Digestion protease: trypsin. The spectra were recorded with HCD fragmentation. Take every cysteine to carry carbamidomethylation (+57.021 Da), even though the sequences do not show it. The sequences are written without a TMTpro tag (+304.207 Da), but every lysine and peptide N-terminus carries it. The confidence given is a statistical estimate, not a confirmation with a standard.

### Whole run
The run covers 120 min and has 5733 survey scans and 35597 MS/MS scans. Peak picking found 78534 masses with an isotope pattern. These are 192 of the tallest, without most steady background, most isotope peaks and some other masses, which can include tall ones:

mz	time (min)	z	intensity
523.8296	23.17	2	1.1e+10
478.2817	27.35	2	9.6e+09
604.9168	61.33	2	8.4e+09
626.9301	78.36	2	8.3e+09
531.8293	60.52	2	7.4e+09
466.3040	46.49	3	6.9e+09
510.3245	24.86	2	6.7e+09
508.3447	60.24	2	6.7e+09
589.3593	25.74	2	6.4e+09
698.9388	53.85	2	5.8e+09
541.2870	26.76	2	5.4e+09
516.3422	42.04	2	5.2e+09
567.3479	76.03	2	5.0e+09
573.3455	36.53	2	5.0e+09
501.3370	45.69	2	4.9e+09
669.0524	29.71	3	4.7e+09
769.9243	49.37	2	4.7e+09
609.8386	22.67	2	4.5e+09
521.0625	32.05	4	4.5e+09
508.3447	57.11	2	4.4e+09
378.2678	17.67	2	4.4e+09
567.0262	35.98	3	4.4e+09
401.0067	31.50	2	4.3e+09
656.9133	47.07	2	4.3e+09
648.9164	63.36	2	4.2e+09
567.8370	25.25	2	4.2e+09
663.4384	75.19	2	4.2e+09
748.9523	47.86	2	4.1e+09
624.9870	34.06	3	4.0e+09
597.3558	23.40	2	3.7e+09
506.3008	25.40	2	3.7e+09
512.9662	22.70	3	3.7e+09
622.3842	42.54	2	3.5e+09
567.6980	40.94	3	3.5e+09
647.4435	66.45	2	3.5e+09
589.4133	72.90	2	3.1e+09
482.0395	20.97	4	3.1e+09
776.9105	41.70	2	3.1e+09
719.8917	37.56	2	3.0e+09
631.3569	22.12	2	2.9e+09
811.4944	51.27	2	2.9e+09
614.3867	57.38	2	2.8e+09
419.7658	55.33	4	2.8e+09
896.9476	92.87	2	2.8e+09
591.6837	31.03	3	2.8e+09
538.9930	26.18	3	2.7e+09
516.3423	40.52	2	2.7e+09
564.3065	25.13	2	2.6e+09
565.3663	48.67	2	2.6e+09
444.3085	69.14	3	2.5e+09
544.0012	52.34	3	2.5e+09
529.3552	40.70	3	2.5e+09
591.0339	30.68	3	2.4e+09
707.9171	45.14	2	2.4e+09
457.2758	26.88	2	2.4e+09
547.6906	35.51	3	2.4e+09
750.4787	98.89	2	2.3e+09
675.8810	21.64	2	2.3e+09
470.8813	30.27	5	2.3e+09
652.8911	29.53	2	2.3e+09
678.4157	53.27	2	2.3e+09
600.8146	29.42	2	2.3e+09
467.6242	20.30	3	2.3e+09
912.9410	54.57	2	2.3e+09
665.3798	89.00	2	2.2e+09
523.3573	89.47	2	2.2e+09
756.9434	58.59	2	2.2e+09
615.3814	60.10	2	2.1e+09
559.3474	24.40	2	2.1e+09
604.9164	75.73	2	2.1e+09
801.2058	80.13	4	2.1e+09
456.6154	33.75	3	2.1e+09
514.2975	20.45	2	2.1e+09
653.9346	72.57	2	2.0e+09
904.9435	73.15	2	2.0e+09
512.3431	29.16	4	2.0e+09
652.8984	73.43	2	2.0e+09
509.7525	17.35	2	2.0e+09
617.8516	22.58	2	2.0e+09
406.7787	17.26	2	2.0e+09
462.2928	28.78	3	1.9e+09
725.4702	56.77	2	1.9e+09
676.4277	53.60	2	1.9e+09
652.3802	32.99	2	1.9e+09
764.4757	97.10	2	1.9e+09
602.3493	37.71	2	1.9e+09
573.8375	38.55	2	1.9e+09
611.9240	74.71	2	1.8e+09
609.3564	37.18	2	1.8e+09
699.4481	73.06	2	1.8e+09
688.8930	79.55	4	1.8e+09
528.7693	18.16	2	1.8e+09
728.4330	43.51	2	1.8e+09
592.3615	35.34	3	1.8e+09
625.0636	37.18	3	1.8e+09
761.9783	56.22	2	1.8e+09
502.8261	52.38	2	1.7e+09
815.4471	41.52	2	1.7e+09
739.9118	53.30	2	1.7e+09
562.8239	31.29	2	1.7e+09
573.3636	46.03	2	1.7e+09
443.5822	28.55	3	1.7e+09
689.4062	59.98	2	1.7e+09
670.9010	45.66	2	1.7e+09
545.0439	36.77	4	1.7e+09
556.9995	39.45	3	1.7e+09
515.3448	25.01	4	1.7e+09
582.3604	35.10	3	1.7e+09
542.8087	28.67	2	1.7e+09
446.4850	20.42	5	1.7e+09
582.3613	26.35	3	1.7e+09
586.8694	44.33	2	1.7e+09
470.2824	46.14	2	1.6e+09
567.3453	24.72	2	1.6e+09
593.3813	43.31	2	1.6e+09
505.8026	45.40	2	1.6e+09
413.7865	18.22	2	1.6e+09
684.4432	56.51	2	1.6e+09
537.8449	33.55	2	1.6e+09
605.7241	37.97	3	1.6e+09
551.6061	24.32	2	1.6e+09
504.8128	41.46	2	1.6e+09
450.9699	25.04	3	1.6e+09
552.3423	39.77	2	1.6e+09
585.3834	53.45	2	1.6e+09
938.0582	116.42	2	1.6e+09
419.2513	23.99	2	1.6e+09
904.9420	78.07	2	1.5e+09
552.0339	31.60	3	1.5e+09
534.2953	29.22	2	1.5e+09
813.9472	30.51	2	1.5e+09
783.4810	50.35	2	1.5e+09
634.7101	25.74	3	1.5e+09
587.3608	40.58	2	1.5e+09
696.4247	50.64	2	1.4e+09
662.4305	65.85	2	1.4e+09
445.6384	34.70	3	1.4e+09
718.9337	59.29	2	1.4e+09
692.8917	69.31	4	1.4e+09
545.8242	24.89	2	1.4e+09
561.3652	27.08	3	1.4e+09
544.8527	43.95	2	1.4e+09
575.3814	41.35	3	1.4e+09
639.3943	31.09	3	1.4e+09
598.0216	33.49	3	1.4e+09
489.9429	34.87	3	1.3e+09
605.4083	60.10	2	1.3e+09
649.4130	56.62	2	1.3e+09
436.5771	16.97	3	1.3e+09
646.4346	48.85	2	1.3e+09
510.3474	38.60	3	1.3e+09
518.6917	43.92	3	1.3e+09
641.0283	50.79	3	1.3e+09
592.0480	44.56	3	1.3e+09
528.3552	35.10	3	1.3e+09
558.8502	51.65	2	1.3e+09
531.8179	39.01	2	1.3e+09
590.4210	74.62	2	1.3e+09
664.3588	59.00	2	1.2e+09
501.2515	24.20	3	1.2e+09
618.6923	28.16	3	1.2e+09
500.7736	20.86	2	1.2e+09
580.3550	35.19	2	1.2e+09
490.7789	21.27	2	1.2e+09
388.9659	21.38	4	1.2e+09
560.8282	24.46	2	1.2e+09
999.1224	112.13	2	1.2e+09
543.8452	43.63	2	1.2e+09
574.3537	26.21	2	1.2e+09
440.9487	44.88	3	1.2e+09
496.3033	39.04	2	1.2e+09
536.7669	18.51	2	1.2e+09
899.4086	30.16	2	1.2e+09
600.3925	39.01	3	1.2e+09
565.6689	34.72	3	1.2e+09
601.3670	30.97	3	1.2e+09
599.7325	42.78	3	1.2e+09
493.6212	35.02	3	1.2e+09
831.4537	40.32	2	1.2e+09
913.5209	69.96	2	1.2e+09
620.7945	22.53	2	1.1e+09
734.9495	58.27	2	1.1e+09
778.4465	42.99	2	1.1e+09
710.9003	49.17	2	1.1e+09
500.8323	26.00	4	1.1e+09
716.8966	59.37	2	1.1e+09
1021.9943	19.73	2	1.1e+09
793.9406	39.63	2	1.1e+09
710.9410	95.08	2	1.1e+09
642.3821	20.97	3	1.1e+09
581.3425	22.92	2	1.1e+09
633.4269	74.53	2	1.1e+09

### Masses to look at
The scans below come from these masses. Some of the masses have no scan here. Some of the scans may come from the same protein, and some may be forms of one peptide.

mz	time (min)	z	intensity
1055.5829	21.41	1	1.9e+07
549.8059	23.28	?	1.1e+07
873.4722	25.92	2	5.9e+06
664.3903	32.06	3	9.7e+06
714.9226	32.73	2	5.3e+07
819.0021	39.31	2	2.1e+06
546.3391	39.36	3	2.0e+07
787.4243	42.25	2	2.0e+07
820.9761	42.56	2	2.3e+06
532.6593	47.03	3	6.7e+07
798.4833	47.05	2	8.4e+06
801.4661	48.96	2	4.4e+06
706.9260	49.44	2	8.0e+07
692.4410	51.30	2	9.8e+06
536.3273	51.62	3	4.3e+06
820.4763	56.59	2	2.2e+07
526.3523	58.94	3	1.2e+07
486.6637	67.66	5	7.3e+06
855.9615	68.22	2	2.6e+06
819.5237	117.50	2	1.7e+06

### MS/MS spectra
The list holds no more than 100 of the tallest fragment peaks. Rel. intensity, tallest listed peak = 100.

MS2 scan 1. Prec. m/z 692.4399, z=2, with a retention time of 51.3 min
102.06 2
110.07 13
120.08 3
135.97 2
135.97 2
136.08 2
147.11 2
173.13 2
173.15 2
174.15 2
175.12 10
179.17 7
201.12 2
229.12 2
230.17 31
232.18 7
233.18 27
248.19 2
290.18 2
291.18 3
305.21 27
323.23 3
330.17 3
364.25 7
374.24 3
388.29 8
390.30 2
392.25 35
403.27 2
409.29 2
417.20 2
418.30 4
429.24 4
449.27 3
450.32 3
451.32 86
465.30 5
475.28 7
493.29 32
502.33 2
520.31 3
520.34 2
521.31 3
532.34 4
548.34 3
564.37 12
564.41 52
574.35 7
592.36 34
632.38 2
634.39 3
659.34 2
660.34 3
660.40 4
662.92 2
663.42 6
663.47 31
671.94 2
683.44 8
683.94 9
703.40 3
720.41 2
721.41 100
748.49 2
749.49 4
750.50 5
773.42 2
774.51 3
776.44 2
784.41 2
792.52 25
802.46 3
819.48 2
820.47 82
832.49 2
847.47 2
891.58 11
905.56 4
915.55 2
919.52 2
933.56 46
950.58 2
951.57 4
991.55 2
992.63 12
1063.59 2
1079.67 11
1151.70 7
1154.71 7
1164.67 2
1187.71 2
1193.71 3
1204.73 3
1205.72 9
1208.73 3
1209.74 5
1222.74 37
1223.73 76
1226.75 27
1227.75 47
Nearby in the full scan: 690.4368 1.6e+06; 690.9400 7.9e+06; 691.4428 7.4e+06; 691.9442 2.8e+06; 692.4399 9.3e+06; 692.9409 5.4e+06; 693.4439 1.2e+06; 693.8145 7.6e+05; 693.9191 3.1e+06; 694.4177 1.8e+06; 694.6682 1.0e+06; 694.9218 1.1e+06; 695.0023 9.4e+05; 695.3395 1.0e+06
Leading candidate: STVEVIK 75% / STVEVLK 25%
I/L variants: identical fragment masses.
From: Dystonin (DST, Q03001) (or a close relative)
Peak annotations, taking the likeliest candidate: b4 = 721.41 | y1 = 451.32 | b5 = 820.47 | y2 = 564.41 | b6 = 933.56 | b1 = 392.25 | b3 = 592.36 | b2 = 493.29 | y3 = 663.47 | whole tag = 305.21 | a3 = 564.37 | y6 = 992.63 | y5 = 891.58 | precursor-H2O++ isotope = 683.94 | precursor-H2O++ = 683.44 | b2-H2O = 475.28 | b3-H2O = 574.35 | a1 = 364.25 | a2 = 465.30 | a6 = 905.56 | internal TVEV = 429.24 | internal TVE = 330.17 | y4-H2O = 774.51 | b5-H2O = 802.46 | b4-H2O = 703.40 | b6-H2O = 915.55 | internal TV = 201.12 | imm. E = 102.06 | internal VE = 229.12 | internal TV-CO = 173.13

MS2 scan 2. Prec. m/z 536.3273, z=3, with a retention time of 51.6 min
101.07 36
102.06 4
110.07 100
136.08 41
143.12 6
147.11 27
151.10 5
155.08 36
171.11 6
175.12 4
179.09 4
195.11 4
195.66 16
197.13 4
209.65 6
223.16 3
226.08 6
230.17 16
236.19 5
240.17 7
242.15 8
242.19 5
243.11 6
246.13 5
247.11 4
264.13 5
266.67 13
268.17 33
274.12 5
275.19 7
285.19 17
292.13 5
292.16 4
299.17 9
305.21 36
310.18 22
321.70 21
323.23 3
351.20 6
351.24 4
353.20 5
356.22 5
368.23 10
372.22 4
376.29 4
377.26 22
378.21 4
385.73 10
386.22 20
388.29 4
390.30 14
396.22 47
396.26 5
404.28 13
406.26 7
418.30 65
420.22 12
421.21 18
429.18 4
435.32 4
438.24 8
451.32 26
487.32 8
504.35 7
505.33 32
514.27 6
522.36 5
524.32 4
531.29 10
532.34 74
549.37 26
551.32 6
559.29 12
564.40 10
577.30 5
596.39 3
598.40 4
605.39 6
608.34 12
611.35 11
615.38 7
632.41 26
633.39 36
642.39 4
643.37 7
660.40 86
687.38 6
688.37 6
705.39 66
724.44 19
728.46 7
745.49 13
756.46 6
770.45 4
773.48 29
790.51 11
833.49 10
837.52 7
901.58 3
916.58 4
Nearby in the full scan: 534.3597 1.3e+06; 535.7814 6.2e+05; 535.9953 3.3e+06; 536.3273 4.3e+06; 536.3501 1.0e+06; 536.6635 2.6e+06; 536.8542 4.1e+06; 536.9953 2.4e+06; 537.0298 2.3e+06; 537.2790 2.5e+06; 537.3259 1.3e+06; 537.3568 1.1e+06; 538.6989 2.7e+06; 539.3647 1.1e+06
Leading candidate: VTQHLCLK 99%
From: Protein mono-ADP-ribosyltransferase PARP14 (PARP14, Q460N5)
Peak annotations: imm. H = 110.07 | whole tag = 305.21 | imm. Q = 101.07 | b3 = 633.39 | b2 = 505.33 | y1 = 451.32 | y3 = 724.44 | b1 = 404.28 | y2 = 564.40 | b4++ = 385.73 | b2-H2O = 487.32 | b3-H2O = 615.38 | y4 = 837.52 | a3 = 605.39 | a1 = 376.29 | b4 = 770.45

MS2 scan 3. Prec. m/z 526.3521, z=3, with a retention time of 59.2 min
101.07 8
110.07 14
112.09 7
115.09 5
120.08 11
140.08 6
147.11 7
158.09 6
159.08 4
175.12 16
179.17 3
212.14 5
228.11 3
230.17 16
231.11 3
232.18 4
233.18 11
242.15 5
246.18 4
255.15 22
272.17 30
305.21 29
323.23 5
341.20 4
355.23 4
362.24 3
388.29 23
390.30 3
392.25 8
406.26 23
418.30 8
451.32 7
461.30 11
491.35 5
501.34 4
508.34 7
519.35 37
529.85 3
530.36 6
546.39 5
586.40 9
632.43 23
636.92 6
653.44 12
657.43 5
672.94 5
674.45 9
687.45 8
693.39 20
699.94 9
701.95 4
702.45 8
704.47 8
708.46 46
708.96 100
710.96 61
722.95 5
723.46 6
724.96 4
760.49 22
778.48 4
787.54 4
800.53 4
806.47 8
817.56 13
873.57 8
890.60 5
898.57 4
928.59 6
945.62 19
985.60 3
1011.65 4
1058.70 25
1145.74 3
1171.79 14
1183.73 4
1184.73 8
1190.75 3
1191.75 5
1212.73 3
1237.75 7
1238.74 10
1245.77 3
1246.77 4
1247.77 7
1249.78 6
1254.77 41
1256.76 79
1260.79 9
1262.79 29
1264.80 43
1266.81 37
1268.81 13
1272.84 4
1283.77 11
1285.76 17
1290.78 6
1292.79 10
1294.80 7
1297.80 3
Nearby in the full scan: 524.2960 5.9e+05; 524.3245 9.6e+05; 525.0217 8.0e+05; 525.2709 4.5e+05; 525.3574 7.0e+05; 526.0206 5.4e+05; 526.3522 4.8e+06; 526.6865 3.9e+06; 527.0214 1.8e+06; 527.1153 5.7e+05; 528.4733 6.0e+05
Leading candidate: TIIQLKPR 99%
From: Dystonin (DST, Q03001)
Peak annotations: b2 = 519.35 | y2 = 272.17 | whole tag = 305.21 | y6 = 1058.70 | b1 = 406.26 | b3 = 632.43 | b4 = 760.49 | y2-NH3 = 255.15 | y5 = 945.62 | y1 = 175.12 | y7 = 1171.79 | y4 = 817.56 | b6++ = 653.44 | internal QLK = 674.45 | y7++ = 586.40 | y3 = 704.47 | b5 = 873.57 | imm. Q = 101.07 | y3-NH3 = 687.45 | imm. R-NH3 = 112.09 | y5-NH3 = 928.59 | y1-NH3 = 158.09 | a2 = 491.35 | b2-H2O = 501.34 | internal IIQ = 355.23 | internal IQLK = 787.54 | y4-NH3 = 800.53 | y6++ = 529.85

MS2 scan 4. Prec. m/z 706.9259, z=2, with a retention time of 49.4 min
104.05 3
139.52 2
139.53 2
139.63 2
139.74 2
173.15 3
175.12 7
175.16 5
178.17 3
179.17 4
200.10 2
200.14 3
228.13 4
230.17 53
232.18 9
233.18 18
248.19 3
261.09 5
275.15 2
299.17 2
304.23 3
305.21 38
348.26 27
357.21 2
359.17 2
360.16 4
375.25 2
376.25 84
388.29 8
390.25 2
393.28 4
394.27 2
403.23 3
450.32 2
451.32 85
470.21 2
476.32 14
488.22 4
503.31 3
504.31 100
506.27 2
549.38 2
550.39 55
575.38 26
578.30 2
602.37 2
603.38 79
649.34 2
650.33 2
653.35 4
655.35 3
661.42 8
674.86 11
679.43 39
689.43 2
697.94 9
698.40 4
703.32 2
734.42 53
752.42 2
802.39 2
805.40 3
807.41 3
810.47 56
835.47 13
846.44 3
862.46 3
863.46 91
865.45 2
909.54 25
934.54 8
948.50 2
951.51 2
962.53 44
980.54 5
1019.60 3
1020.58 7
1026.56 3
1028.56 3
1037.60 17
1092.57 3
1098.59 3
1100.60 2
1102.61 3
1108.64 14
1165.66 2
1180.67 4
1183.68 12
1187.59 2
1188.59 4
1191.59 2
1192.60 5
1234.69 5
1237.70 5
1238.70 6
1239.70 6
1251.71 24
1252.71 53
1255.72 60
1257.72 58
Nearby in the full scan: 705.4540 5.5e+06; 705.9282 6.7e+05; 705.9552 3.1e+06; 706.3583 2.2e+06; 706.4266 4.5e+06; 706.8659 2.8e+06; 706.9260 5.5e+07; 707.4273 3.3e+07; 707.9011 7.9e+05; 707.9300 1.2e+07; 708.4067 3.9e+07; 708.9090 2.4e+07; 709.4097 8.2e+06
Leading candidate: AQVMEVK 99%
From: Eukaryotic translation initiation factor 5B (EIF5B, O60841)
Peak annotations: b2 = 504.31 | b5 = 863.46 | y1 = 451.32 | b1 = 376.25 | b3 = 603.38 | y4 = 810.47 | y2 = 550.39 | b4 = 734.42 | b6 = 962.53 | y3 = 679.43 | whole tag = 305.21 | a1 = 348.26 | a3 = 575.38 | y5 = 909.54 | y6 = 1037.60 | a2 = 476.32 | a5 = 835.47 | a6 = 934.54 | y3-H2O = 661.42 | y6-NH3 = 1020.58 | internal ME = 261.09 | internal QV = 228.13 | internal VME = 360.16 | precursor-NH3++ = 698.40 | internal QVME = 488.22 | b5-NH3 = 846.44 | y6-H2O = 1019.60 | internal QV-CO = 200.14 | imm. M = 104.05 | internal QVM = 359.17

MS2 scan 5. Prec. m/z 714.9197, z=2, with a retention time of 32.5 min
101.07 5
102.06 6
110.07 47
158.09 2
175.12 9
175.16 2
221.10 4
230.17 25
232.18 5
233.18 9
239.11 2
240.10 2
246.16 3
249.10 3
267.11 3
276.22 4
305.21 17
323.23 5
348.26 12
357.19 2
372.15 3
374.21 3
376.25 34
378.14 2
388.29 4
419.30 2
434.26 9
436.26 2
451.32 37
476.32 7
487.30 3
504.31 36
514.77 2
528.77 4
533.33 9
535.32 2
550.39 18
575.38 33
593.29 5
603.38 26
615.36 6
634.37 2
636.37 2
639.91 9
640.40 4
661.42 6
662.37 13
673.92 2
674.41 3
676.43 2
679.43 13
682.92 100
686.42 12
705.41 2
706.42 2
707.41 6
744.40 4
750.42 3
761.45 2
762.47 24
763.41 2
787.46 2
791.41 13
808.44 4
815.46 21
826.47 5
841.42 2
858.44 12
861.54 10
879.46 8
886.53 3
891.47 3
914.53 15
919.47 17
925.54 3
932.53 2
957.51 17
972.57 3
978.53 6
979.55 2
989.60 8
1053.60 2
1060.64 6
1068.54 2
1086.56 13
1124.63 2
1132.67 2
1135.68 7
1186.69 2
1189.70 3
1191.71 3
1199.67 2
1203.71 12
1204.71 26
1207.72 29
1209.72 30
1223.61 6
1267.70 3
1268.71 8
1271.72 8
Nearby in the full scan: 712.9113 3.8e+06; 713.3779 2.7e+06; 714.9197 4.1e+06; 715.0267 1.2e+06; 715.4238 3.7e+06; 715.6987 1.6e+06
Against scan 4, this peptide measures about 15.99 Da heavier. Recurring here: that scan's b1, b2, b3, y1, y2 and y3. Moved by the same mass: that scan's b4 to 750.42, b5 to 879.46, b6 to 978.53, y4 to 826.47, y5 to 925.54.
Leading candidate: AQVM[Oxidation]EVK 90%
From: Eukaryotic translation initiation factor 5B (EIF5B, O60841)
Peak annotations: precursor-CH4SO++ = 682.92 | y1 = 451.32 | b2 = 504.31 | b1 = 376.25 | a3 = 575.38 | b3 = 603.38 | y4-CH4SO = 762.47 | b5-CH4SO = 815.46 | y2 = 550.39 | whole tag = 305.21 | b6-CH4SO = 914.53 | y3 = 679.43 | a1 = 348.26 | b4-CH4SO = 686.42 | y5-CH4SO = 861.54 | b5 = 879.46 | y6-CH4SO = 989.60 | a2 = 476.32 | y3-H2O = 661.42 | b6 = 978.53 | imm. E = 102.06 | y4 = 826.47 | imm. Q = 101.07 | y5 = 925.54 | b4 = 750.42 | y6 = 1053.60

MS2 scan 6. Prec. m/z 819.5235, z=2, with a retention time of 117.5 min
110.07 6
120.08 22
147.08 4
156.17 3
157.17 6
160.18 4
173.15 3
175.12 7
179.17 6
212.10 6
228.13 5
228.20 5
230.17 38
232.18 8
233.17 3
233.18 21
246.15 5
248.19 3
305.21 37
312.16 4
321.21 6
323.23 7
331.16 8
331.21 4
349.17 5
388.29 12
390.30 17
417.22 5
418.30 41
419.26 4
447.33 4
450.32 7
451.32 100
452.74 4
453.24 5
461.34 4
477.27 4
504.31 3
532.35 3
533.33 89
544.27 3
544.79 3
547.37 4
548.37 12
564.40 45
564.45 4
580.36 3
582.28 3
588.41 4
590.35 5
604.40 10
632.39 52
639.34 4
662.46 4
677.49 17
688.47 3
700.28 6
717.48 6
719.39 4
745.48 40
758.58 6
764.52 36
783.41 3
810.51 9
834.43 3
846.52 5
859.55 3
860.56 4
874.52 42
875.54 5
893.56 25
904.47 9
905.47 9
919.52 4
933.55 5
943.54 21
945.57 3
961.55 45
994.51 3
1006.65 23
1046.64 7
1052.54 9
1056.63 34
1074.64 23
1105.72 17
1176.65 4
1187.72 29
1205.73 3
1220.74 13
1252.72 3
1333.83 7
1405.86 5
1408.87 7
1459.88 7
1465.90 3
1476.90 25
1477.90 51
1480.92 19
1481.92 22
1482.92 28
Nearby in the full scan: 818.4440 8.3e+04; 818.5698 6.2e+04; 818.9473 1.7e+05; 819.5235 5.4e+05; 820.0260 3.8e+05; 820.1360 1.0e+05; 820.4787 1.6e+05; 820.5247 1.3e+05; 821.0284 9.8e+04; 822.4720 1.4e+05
Leading candidate: LDVLESLIK 99%
From: Dystonin (DST, Q03001)
Peak annotations: y1 = 451.32 | b2 = 533.33 | b3 = 632.39 | y2 = 564.40 | b6 = 961.55 | b5 = 874.52 | b1 = 418.30 | b4 = 745.48 | whole tag = 305.21 | y4 = 764.52 | b7-H2O = 1056.63 | b8 = 1187.72 | y5 = 893.56 | b7 = 1074.64 | y6 = 1006.65 | b6-H2O = 943.54 | y3 = 677.49 | y7 = 1105.72 | a1 = 390.30 | y8 = 1220.74 | a3 = 604.40 | precursor-H2O++ = 810.51 | a7 = 1046.64 | a4 = 717.48 | a5 = 846.52

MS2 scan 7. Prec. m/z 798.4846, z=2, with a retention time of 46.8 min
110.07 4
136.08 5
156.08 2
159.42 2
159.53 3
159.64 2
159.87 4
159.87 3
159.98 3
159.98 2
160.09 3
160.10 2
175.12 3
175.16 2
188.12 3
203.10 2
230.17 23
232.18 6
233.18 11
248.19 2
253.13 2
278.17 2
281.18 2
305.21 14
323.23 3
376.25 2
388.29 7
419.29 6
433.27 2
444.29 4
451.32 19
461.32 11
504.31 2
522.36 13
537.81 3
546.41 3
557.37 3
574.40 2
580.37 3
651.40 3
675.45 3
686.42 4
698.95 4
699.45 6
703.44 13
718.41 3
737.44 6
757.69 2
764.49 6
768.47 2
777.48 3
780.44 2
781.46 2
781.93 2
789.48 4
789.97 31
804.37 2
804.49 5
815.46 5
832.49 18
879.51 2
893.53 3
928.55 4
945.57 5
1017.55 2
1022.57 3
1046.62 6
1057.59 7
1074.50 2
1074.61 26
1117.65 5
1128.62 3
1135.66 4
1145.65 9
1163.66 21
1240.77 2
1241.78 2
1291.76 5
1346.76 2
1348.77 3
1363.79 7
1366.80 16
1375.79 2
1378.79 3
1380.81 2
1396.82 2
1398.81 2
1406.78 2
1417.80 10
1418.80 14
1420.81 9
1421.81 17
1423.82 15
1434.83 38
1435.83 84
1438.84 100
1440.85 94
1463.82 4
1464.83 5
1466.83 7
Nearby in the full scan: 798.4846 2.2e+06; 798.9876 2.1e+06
Leading candidate: RLEELEAK 99%
From: Eukaryotic translation initiation factor 5B (EIF5B, O60841)
Peak annotations: precursor-NH3++ = 789.97 | b6 = 1074.61 | y1 = 451.32 | b4 = 832.49 | whole tag = 305.21 | b3 = 703.44 | y2 = 522.36 | b1 = 461.32 | b7 = 1145.65 | b6-NH3 = 1057.59 | y4 = 764.49 | a6 = 1046.62 | b4-NH3 = 815.46 | y7-H2O = 1117.65 | a4 = 804.49 | b5 = 945.57 | precursor-H2O++ = 789.48 | y7 = 1135.66 | b3-NH3 = 686.42 | b5-NH3 = 928.55 | y3 = 651.40 | a3 = 675.45 | y5 = 893.53 | a2 = 546.41 | b6++ = 537.81 | b2-NH3 = 557.37 | y6 = 1022.57 | b7-NH3 = 1128.62 | b2 = 574.40

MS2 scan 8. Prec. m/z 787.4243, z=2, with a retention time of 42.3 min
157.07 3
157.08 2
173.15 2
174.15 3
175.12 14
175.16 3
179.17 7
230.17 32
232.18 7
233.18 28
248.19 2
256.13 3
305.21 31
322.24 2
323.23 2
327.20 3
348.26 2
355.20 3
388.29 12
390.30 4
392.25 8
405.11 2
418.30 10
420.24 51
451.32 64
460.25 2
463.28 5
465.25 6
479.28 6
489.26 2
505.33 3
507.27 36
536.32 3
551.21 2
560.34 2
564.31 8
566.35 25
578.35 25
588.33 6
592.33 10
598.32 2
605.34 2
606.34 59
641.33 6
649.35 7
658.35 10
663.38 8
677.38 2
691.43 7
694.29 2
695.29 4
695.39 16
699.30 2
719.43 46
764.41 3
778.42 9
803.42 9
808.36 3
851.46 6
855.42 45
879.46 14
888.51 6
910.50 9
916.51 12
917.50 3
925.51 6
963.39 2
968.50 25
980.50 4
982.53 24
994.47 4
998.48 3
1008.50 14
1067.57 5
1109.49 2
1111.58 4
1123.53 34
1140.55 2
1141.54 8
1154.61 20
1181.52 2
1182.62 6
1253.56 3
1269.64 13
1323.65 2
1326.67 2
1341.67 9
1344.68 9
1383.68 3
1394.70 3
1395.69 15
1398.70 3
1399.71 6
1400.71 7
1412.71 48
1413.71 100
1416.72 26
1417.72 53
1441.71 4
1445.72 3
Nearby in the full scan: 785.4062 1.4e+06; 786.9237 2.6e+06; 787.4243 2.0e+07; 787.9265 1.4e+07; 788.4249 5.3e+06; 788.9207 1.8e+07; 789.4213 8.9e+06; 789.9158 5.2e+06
Leading candidate: DSVICEDK 99%
From: Dystonin (DST, Q03001)
Peak annotations: y1 = 451.32 | b3 = 606.34 | b1 = 420.24 | b4 = 719.43 | y4 = 855.42 | b2 = 507.27 | b7 = 1123.53 | whole tag = 305.21 | y5 = 968.50 | a3 = 578.35 | y2 = 566.35 | y7 = 1154.61 | y3 = 695.39 | b5 = 879.46 | b6 = 1008.50 | precursor-H2O++ = 778.42 | a1 = 392.25 | a4 = 691.43 | b3-H2O = 588.33 | a2 = 479.28 | a5 = 851.46 | y6 = 1067.57 | a6 = 980.50 | b2-H2O = 489.26 | internal CED = 405.11 | y3-H2O = 677.38

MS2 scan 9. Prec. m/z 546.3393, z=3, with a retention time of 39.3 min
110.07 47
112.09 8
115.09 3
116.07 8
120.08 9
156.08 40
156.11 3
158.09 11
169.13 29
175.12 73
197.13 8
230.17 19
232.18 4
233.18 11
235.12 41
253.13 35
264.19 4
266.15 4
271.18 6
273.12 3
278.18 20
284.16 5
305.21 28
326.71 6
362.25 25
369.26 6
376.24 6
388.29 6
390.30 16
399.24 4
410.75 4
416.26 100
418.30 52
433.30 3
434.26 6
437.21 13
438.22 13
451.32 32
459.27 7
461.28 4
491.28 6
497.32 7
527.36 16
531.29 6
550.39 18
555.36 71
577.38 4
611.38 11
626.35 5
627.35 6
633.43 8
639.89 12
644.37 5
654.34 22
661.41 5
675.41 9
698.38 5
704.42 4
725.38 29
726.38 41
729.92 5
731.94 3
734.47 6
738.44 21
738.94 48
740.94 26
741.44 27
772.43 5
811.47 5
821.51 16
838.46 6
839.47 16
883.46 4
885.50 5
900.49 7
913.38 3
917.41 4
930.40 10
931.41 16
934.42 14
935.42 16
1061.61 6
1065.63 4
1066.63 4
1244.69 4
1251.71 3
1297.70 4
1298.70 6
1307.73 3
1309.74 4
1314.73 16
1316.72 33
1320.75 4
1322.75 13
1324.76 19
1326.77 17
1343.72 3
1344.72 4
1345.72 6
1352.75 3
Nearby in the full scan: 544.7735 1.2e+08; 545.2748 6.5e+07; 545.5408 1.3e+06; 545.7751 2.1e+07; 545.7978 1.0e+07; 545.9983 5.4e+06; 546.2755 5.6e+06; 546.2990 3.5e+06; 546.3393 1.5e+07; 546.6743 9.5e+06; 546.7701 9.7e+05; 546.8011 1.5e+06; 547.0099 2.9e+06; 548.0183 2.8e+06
Leading candidate: KQQLDGALR 99%
From: Dystonin (DST, Q03001)
Peak annotations: y4 = 416.26 | y1 = 175.12 | whole tag = 305.21 | b6++ = 639.89 | b5++ = 611.38 | y1-NH3 = 158.09 | b7++ = 675.41 | imm. R-NH3 = 112.09 | y8 = 900.49 | b3++ = 497.32 | y2-NH3 = 271.18 | b1++ = 369.26 | y6-NH3 = 627.35 | y5 = 531.29 | y7 = 772.43 | y6 = 644.37 | y5++ = 266.15 | y4-NH3 = 399.24 | y8-NH3 = 883.46

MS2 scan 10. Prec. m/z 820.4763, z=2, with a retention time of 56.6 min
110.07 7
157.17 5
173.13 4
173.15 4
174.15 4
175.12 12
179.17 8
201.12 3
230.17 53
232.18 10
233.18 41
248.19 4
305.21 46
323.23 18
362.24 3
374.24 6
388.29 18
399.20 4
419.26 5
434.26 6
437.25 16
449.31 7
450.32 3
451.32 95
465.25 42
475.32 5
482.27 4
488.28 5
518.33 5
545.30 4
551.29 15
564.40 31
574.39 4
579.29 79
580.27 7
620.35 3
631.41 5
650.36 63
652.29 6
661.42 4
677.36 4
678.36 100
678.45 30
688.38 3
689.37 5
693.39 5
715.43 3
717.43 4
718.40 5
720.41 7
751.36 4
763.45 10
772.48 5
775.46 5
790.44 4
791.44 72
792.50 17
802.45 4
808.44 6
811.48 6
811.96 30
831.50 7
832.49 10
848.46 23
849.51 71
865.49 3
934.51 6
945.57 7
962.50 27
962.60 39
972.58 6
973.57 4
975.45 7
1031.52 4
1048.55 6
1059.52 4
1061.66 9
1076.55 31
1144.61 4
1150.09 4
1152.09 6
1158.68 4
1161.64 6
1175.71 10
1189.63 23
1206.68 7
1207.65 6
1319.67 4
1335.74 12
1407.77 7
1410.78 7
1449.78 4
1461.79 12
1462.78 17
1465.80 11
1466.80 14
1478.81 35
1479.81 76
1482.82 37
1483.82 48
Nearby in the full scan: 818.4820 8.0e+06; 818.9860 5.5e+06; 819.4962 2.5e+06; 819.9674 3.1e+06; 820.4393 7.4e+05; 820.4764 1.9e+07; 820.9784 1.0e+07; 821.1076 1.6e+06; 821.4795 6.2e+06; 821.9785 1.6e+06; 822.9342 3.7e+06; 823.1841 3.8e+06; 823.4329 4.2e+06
Leading candidate: CNVLGNNLK 99%
From: Dystonin (DST, Q03001)
Peak annotations: b3 = 678.36 | y1 = 451.32 | b2 = 579.29 | b4 = 791.44 | y5 = 849.51 | a3 = 650.36 | whole tag = 305.21 | b1 = 465.25 | y6 = 962.60 | y2 = 564.40 | b7 = 1076.55 | precursor-NH3++ = 811.96 | y3 = 678.45 | b6 = 962.50 | b8 = 1189.63 | b5 = 848.46 | y4 = 792.50 | a1 = 437.25 | a2 = 551.29 | y5-NH3 = 832.49 | y8 = 1175.71 | a4 = 763.45 | y7 = 1061.66 | y6-NH3 = 945.57 | a8 = 1161.64 | a7 = 1048.55 | a6 = 934.51 | y4-NH3 = 775.46 | internal LGNN = 399.20 | y8-NH3 = 1158.68 | y3-NH3 = 661.42 | b7-NH3 = 1059.52

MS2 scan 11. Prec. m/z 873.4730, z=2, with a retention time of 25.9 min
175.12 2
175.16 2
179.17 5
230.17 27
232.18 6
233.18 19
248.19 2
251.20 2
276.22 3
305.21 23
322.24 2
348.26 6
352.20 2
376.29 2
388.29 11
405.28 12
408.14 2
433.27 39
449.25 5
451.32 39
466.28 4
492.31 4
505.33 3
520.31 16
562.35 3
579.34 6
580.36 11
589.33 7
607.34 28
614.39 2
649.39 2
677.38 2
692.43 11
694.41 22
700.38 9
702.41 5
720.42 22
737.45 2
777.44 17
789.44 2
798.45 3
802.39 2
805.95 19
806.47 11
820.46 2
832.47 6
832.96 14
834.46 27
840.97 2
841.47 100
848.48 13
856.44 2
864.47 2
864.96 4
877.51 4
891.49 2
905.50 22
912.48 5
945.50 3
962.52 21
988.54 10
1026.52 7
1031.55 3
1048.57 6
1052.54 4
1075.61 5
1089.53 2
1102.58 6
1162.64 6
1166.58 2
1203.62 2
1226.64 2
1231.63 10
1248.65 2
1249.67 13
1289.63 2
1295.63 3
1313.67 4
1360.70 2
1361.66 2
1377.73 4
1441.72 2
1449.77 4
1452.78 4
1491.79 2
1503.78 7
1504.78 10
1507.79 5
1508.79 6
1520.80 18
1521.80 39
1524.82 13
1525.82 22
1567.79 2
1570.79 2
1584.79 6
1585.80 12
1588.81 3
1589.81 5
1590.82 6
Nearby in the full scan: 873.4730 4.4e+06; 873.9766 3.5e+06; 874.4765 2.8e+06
Leading candidate: QSSINAM[Oxidation]NEK 99%
From: Dystonin (DST, Q03001)
Peak annotations: precursor-CH4SO++ = 841.47 | b1 = 433.27 | y1 = 451.32 | b3 = 607.34 | b5 = 834.46 | whole tag = 305.21 | b6 = 905.50 | b4 = 720.42 | y3 = 694.41 | y6-CH4SO = 962.52 | y4-CH4SO = 777.44 | b2 = 520.31 | y5-CH4SO = 848.48 | y9-CH4SO = 1249.67 | a1 = 405.28 | y2 = 580.36 | a4 = 692.43 | a5 = 806.47 | b7-CH4SO = 988.54 | b9-CH4SO = 1231.63 | b3-H2O = 589.33 | y6 = 1026.52 | a3 = 579.34 | y8-CH4SO = 1162.64 | b8-CH4SO = 1102.58 | y5 = 912.48 | b4-H2O = 702.41 | y7-CH4SO = 1075.61 | precursor-NH3++ = 864.96 | y9 = 1313.67 | a2 = 492.31 | a6 = 877.51 | b7 = 1052.54 | b9 = 1295.63 | y2-H2O = 562.35 | y3-NH3 = 677.38 | y8 = 1226.64 | b8 = 1166.58 | precursor-H2O++ = 864.47

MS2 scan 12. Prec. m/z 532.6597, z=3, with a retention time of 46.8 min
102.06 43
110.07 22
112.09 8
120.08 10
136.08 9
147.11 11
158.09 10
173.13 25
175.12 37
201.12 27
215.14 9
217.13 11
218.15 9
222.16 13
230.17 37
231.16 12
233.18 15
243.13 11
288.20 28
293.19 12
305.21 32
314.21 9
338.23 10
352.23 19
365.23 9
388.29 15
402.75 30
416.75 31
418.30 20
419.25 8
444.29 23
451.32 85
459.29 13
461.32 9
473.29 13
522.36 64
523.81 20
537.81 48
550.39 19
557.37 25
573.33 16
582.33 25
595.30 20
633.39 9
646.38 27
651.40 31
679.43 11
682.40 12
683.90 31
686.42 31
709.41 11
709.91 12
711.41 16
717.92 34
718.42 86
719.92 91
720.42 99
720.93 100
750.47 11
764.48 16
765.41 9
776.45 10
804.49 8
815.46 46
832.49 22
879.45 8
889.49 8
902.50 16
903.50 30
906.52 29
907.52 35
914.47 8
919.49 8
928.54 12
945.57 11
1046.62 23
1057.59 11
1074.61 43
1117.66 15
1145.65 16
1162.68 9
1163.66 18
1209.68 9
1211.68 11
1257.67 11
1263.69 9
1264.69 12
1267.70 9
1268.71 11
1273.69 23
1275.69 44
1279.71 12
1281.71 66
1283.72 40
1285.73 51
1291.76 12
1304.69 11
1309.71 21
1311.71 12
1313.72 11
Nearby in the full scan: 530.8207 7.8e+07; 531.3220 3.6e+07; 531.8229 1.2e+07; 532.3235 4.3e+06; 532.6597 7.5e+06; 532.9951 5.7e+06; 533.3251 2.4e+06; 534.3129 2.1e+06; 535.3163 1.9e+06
Same neutral mass as scan 7, in a different charge state and at about the same time. Recurring here: scan 7's b5, b6, b6++, b7, y1, y2, y3 and y4.
Leading candidate: RLEELEAK 99%
From: Eukaryotic translation initiation factor 5B (EIF5B, O60841)
Peak annotations: y1 = 451.32 | y2 = 522.36 | b6++ = 537.81 | b4-NH3 = 815.46 | imm. E = 102.06 | b6 = 1074.61 | whole tag = 305.21 | b4++ = 416.75 | y3 = 651.40 | b3-NH3 = 686.42 | b2-NH3 = 557.37 | a6 = 1046.62 | b4 = 832.49 | b3++ = 352.23 | y4 = 764.48 | b7++ = 573.33 | b7 = 1145.65 | a7 = 1117.66 | b5++ = 473.29 | b5-NH3 = 928.54 | b1++ = 231.16 | b6-NH3 = 1057.59 | b5 = 945.57 | b1 = 461.32 | y3-H2O = 633.39 | a4 = 804.49 | imm. R-NH3 = 112.09

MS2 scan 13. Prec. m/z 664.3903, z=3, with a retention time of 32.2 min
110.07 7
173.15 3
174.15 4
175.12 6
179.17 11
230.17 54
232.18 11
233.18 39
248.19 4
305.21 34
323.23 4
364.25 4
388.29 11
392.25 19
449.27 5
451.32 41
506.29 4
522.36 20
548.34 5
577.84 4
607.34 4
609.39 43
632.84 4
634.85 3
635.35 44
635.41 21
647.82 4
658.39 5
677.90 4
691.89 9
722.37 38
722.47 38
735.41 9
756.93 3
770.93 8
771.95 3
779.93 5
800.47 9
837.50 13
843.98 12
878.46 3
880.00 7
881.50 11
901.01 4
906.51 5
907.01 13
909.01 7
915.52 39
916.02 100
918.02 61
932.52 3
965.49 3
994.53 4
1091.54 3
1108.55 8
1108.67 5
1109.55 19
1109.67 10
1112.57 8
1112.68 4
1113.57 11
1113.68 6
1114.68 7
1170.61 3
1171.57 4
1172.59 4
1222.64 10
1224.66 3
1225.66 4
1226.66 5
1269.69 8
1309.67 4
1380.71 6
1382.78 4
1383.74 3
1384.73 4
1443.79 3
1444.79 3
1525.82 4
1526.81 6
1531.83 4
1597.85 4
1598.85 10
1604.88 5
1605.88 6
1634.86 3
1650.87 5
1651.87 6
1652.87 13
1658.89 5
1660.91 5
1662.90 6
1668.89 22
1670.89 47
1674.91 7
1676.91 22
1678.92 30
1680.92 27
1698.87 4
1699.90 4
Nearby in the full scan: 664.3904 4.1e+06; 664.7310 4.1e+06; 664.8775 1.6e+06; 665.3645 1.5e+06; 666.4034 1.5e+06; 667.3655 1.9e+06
Leading candidate: SGGTDKDISAK 99%
From: Dystonin (DST, Q03001)
Peak annotations: b7++ = 635.35 | y3 = 609.39 | y1 = 451.32 | b5 = 722.37 | y4 = 722.47 | whole tag = 305.21 | y6++ = 635.41 | y2 = 522.36 | b1 = 392.25 | y5 = 837.50 | b8++ = 691.89 | b9++ = 735.41 | y10++ = 800.47 | b10++ = 770.93 | b7 = 1269.69 | precursor-H2O+++ = 658.39 | b2 = 449.27 | a1 = 364.25 | b4 = 607.34 | b6++ = 577.84 | b3 = 506.29 | b8 = 1382.78 | y9++ = 771.95

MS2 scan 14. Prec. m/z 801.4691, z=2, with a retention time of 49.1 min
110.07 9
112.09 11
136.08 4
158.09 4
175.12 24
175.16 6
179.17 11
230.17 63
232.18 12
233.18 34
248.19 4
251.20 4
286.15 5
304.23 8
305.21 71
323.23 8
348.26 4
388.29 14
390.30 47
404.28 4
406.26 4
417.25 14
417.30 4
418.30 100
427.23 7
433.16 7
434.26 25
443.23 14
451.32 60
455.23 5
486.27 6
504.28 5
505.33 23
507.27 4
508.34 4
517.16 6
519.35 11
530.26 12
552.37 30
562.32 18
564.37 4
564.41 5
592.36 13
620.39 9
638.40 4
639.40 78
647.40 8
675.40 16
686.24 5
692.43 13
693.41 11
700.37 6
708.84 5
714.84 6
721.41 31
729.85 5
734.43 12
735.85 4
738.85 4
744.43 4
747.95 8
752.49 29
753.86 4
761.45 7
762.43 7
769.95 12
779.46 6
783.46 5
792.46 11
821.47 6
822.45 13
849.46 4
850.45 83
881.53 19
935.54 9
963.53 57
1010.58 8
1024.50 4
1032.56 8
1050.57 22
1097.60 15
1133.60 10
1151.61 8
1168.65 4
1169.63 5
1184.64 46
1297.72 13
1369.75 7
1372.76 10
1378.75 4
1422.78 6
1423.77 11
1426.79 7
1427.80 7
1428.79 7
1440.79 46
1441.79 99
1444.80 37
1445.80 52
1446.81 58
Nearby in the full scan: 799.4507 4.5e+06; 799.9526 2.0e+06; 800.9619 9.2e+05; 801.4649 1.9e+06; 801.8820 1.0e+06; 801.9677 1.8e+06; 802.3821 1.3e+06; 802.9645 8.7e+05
Leading candidate: ISSEEISTK 99%
From: Dystonin (DST, Q03001)
Peak annotations: b1 = 418.30 | b5 = 850.45 | y3 = 639.40 | whole tag = 305.21 | y1 = 451.32 | b6 = 963.53 | a1 = 390.30 | y8 = 1184.64 | b4 = 721.41 | y2 = 552.37 | y4 = 752.49 | b2 = 505.33 | b7 = 1050.57 | y5 = 881.53 | y7 = 1097.60 | a5 = 822.45 | b3 = 592.36 | a4 = 693.41 | precursor-H2O++ = 792.46 | b8-H2O = 1133.60 | a6 = 935.54 | b7-H2O = 1032.56 | y6 = 1010.58 | b8 = 1151.61 | internal SSEE = 433.16 | a3 = 564.37

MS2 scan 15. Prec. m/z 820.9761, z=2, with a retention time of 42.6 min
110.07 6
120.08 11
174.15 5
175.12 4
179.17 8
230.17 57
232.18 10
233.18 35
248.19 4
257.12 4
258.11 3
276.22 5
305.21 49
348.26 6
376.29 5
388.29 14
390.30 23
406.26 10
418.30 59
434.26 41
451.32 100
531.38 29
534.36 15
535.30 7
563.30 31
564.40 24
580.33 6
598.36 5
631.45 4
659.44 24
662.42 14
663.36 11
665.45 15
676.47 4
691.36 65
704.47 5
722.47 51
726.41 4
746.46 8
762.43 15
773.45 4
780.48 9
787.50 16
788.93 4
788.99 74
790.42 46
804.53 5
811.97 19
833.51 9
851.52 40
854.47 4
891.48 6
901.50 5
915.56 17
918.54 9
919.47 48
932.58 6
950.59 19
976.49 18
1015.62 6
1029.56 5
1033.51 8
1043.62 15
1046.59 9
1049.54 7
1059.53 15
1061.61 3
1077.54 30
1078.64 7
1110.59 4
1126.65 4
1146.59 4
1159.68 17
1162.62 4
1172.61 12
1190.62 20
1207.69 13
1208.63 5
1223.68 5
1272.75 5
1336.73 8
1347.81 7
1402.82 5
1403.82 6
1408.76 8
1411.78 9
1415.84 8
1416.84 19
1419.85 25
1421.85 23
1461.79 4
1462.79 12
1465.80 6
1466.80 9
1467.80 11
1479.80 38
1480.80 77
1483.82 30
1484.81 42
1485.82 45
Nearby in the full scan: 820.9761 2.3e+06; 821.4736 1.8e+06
Leading candidate: EEQVEGTIK 99%
From: Dystonin (DST, Q03001)
Peak annotations: y1 = 451.32 | b3 = 691.36 | y4 = 722.47 | whole tag = 305.21 | b5 = 919.47 | b4 = 790.42 | b1 = 434.26 | y5 = 851.52 | b2 = 563.30 | b7 = 1077.54 | y2 = 564.40 | b8 = 1190.62 | y6 = 950.59 | precursor-H2O++ = 811.97 | b6 = 976.49 | y3 = 665.45 | b7-H2O = 1059.53 | a4 = 762.43 | y8 = 1207.69 | b8-H2O = 1172.61 | a3 = 663.36 | a1 = 406.26 | y5-H2O = 833.51 | a2 = 535.30 | a7 = 1049.54 | y7 = 1078.64 | a5 = 891.48 | y4-H2O = 704.47 | a8 = 1162.62 | y7-NH3 = 1061.61

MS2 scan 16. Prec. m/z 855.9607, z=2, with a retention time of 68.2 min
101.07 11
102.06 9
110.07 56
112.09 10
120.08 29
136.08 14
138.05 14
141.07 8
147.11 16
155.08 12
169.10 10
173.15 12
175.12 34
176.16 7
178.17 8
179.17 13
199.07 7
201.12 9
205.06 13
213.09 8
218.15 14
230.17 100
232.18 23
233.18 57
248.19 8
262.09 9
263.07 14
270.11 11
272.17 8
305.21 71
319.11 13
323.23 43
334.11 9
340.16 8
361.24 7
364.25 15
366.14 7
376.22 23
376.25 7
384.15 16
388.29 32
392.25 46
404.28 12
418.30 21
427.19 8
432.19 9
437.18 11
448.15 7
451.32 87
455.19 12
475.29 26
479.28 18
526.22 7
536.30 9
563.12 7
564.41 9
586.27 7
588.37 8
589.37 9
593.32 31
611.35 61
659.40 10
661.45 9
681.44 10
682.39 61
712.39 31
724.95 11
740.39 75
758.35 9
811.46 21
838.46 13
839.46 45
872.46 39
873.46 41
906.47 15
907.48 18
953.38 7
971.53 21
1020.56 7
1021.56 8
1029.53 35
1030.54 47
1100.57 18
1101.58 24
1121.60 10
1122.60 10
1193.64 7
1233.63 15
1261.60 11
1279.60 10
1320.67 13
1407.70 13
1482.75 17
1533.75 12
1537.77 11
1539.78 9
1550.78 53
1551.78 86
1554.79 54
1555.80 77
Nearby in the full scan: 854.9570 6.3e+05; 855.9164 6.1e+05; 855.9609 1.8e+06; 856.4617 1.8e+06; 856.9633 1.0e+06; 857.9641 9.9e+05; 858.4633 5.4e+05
Leading candidate: SSGGFVW[Trp->Kynurenin]ACK 90%
From: Isocitrate dehydrogenase [NADP], mitochondrial (IDH2, P48735)
Peak annotations: y1 = 451.32 | b5 = 740.39 | whole tag = 305.21 | y3 = 682.39 | y2 = 611.35 | b1 = 392.25 | b6 = 839.46 | y4 isotope = 873.46 | y4 = 872.46 | b7 = 1029.53 | a5 = 712.39 | b4 = 593.32 | imm. F = 120.08 | y6-NH3 = 1101.58 | a6 = 811.46 | y5 = 971.53 | b2 = 479.28 | b8 = 1100.57 | a1 = 364.25 | b3 = 536.30

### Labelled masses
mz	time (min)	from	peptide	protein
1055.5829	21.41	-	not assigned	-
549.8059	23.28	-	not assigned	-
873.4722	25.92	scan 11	QSSINAM[Oxidation]NEK	DST
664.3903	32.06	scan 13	SGGTDKDISAK	DST
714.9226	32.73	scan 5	AQVM[Oxidation]EVK	EIF5B
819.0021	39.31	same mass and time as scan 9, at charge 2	KQQLDGALR	DST
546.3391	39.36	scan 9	KQQLDGALR	DST
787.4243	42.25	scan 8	DSVICEDK	DST
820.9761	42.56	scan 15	EEQVEGTIK	DST
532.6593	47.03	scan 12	RLEELEAK	EIF5B
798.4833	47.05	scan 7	RLEELEAK	EIF5B
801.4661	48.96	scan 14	ISSEEISTK	DST
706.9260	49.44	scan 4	AQVMEVK	EIF5B
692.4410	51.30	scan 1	STVEVIK (I or L uncertain)	DST (or a close relative)
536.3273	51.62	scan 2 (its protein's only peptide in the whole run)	VTQHLCLK	PARP14 (rests on one peptide)
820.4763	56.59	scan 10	CNVLGNNLK	DST
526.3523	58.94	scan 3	TIIQLKPR	DST
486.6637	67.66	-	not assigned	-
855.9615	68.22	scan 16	SSGGFVW[Trp->Kynurenin]ACK	IDH2
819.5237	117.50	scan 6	LDVLESLIK	DST

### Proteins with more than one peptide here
- Scans 1, 3, 6, 8, 9, 10, 11, 13, 14 and 15: 10 peptides of Dystonin (DST, Q03001). These scans cover residues 396-403, 873-880, 1476-1484, 4032-4040, 4211-4220, 4879-4887, 5273-5281, 5447-5453, 6116-6126 and 6478-6486 of its 7570 residues. 1 of the peptides could also come from a close relative.
- Scans 4, 5, 7 and 12: 2 peptides of Eukaryotic translation initiation factor 5B (EIF5B, O60841). These scans cover residues 368-375 and 858-864 of its 1220 residues.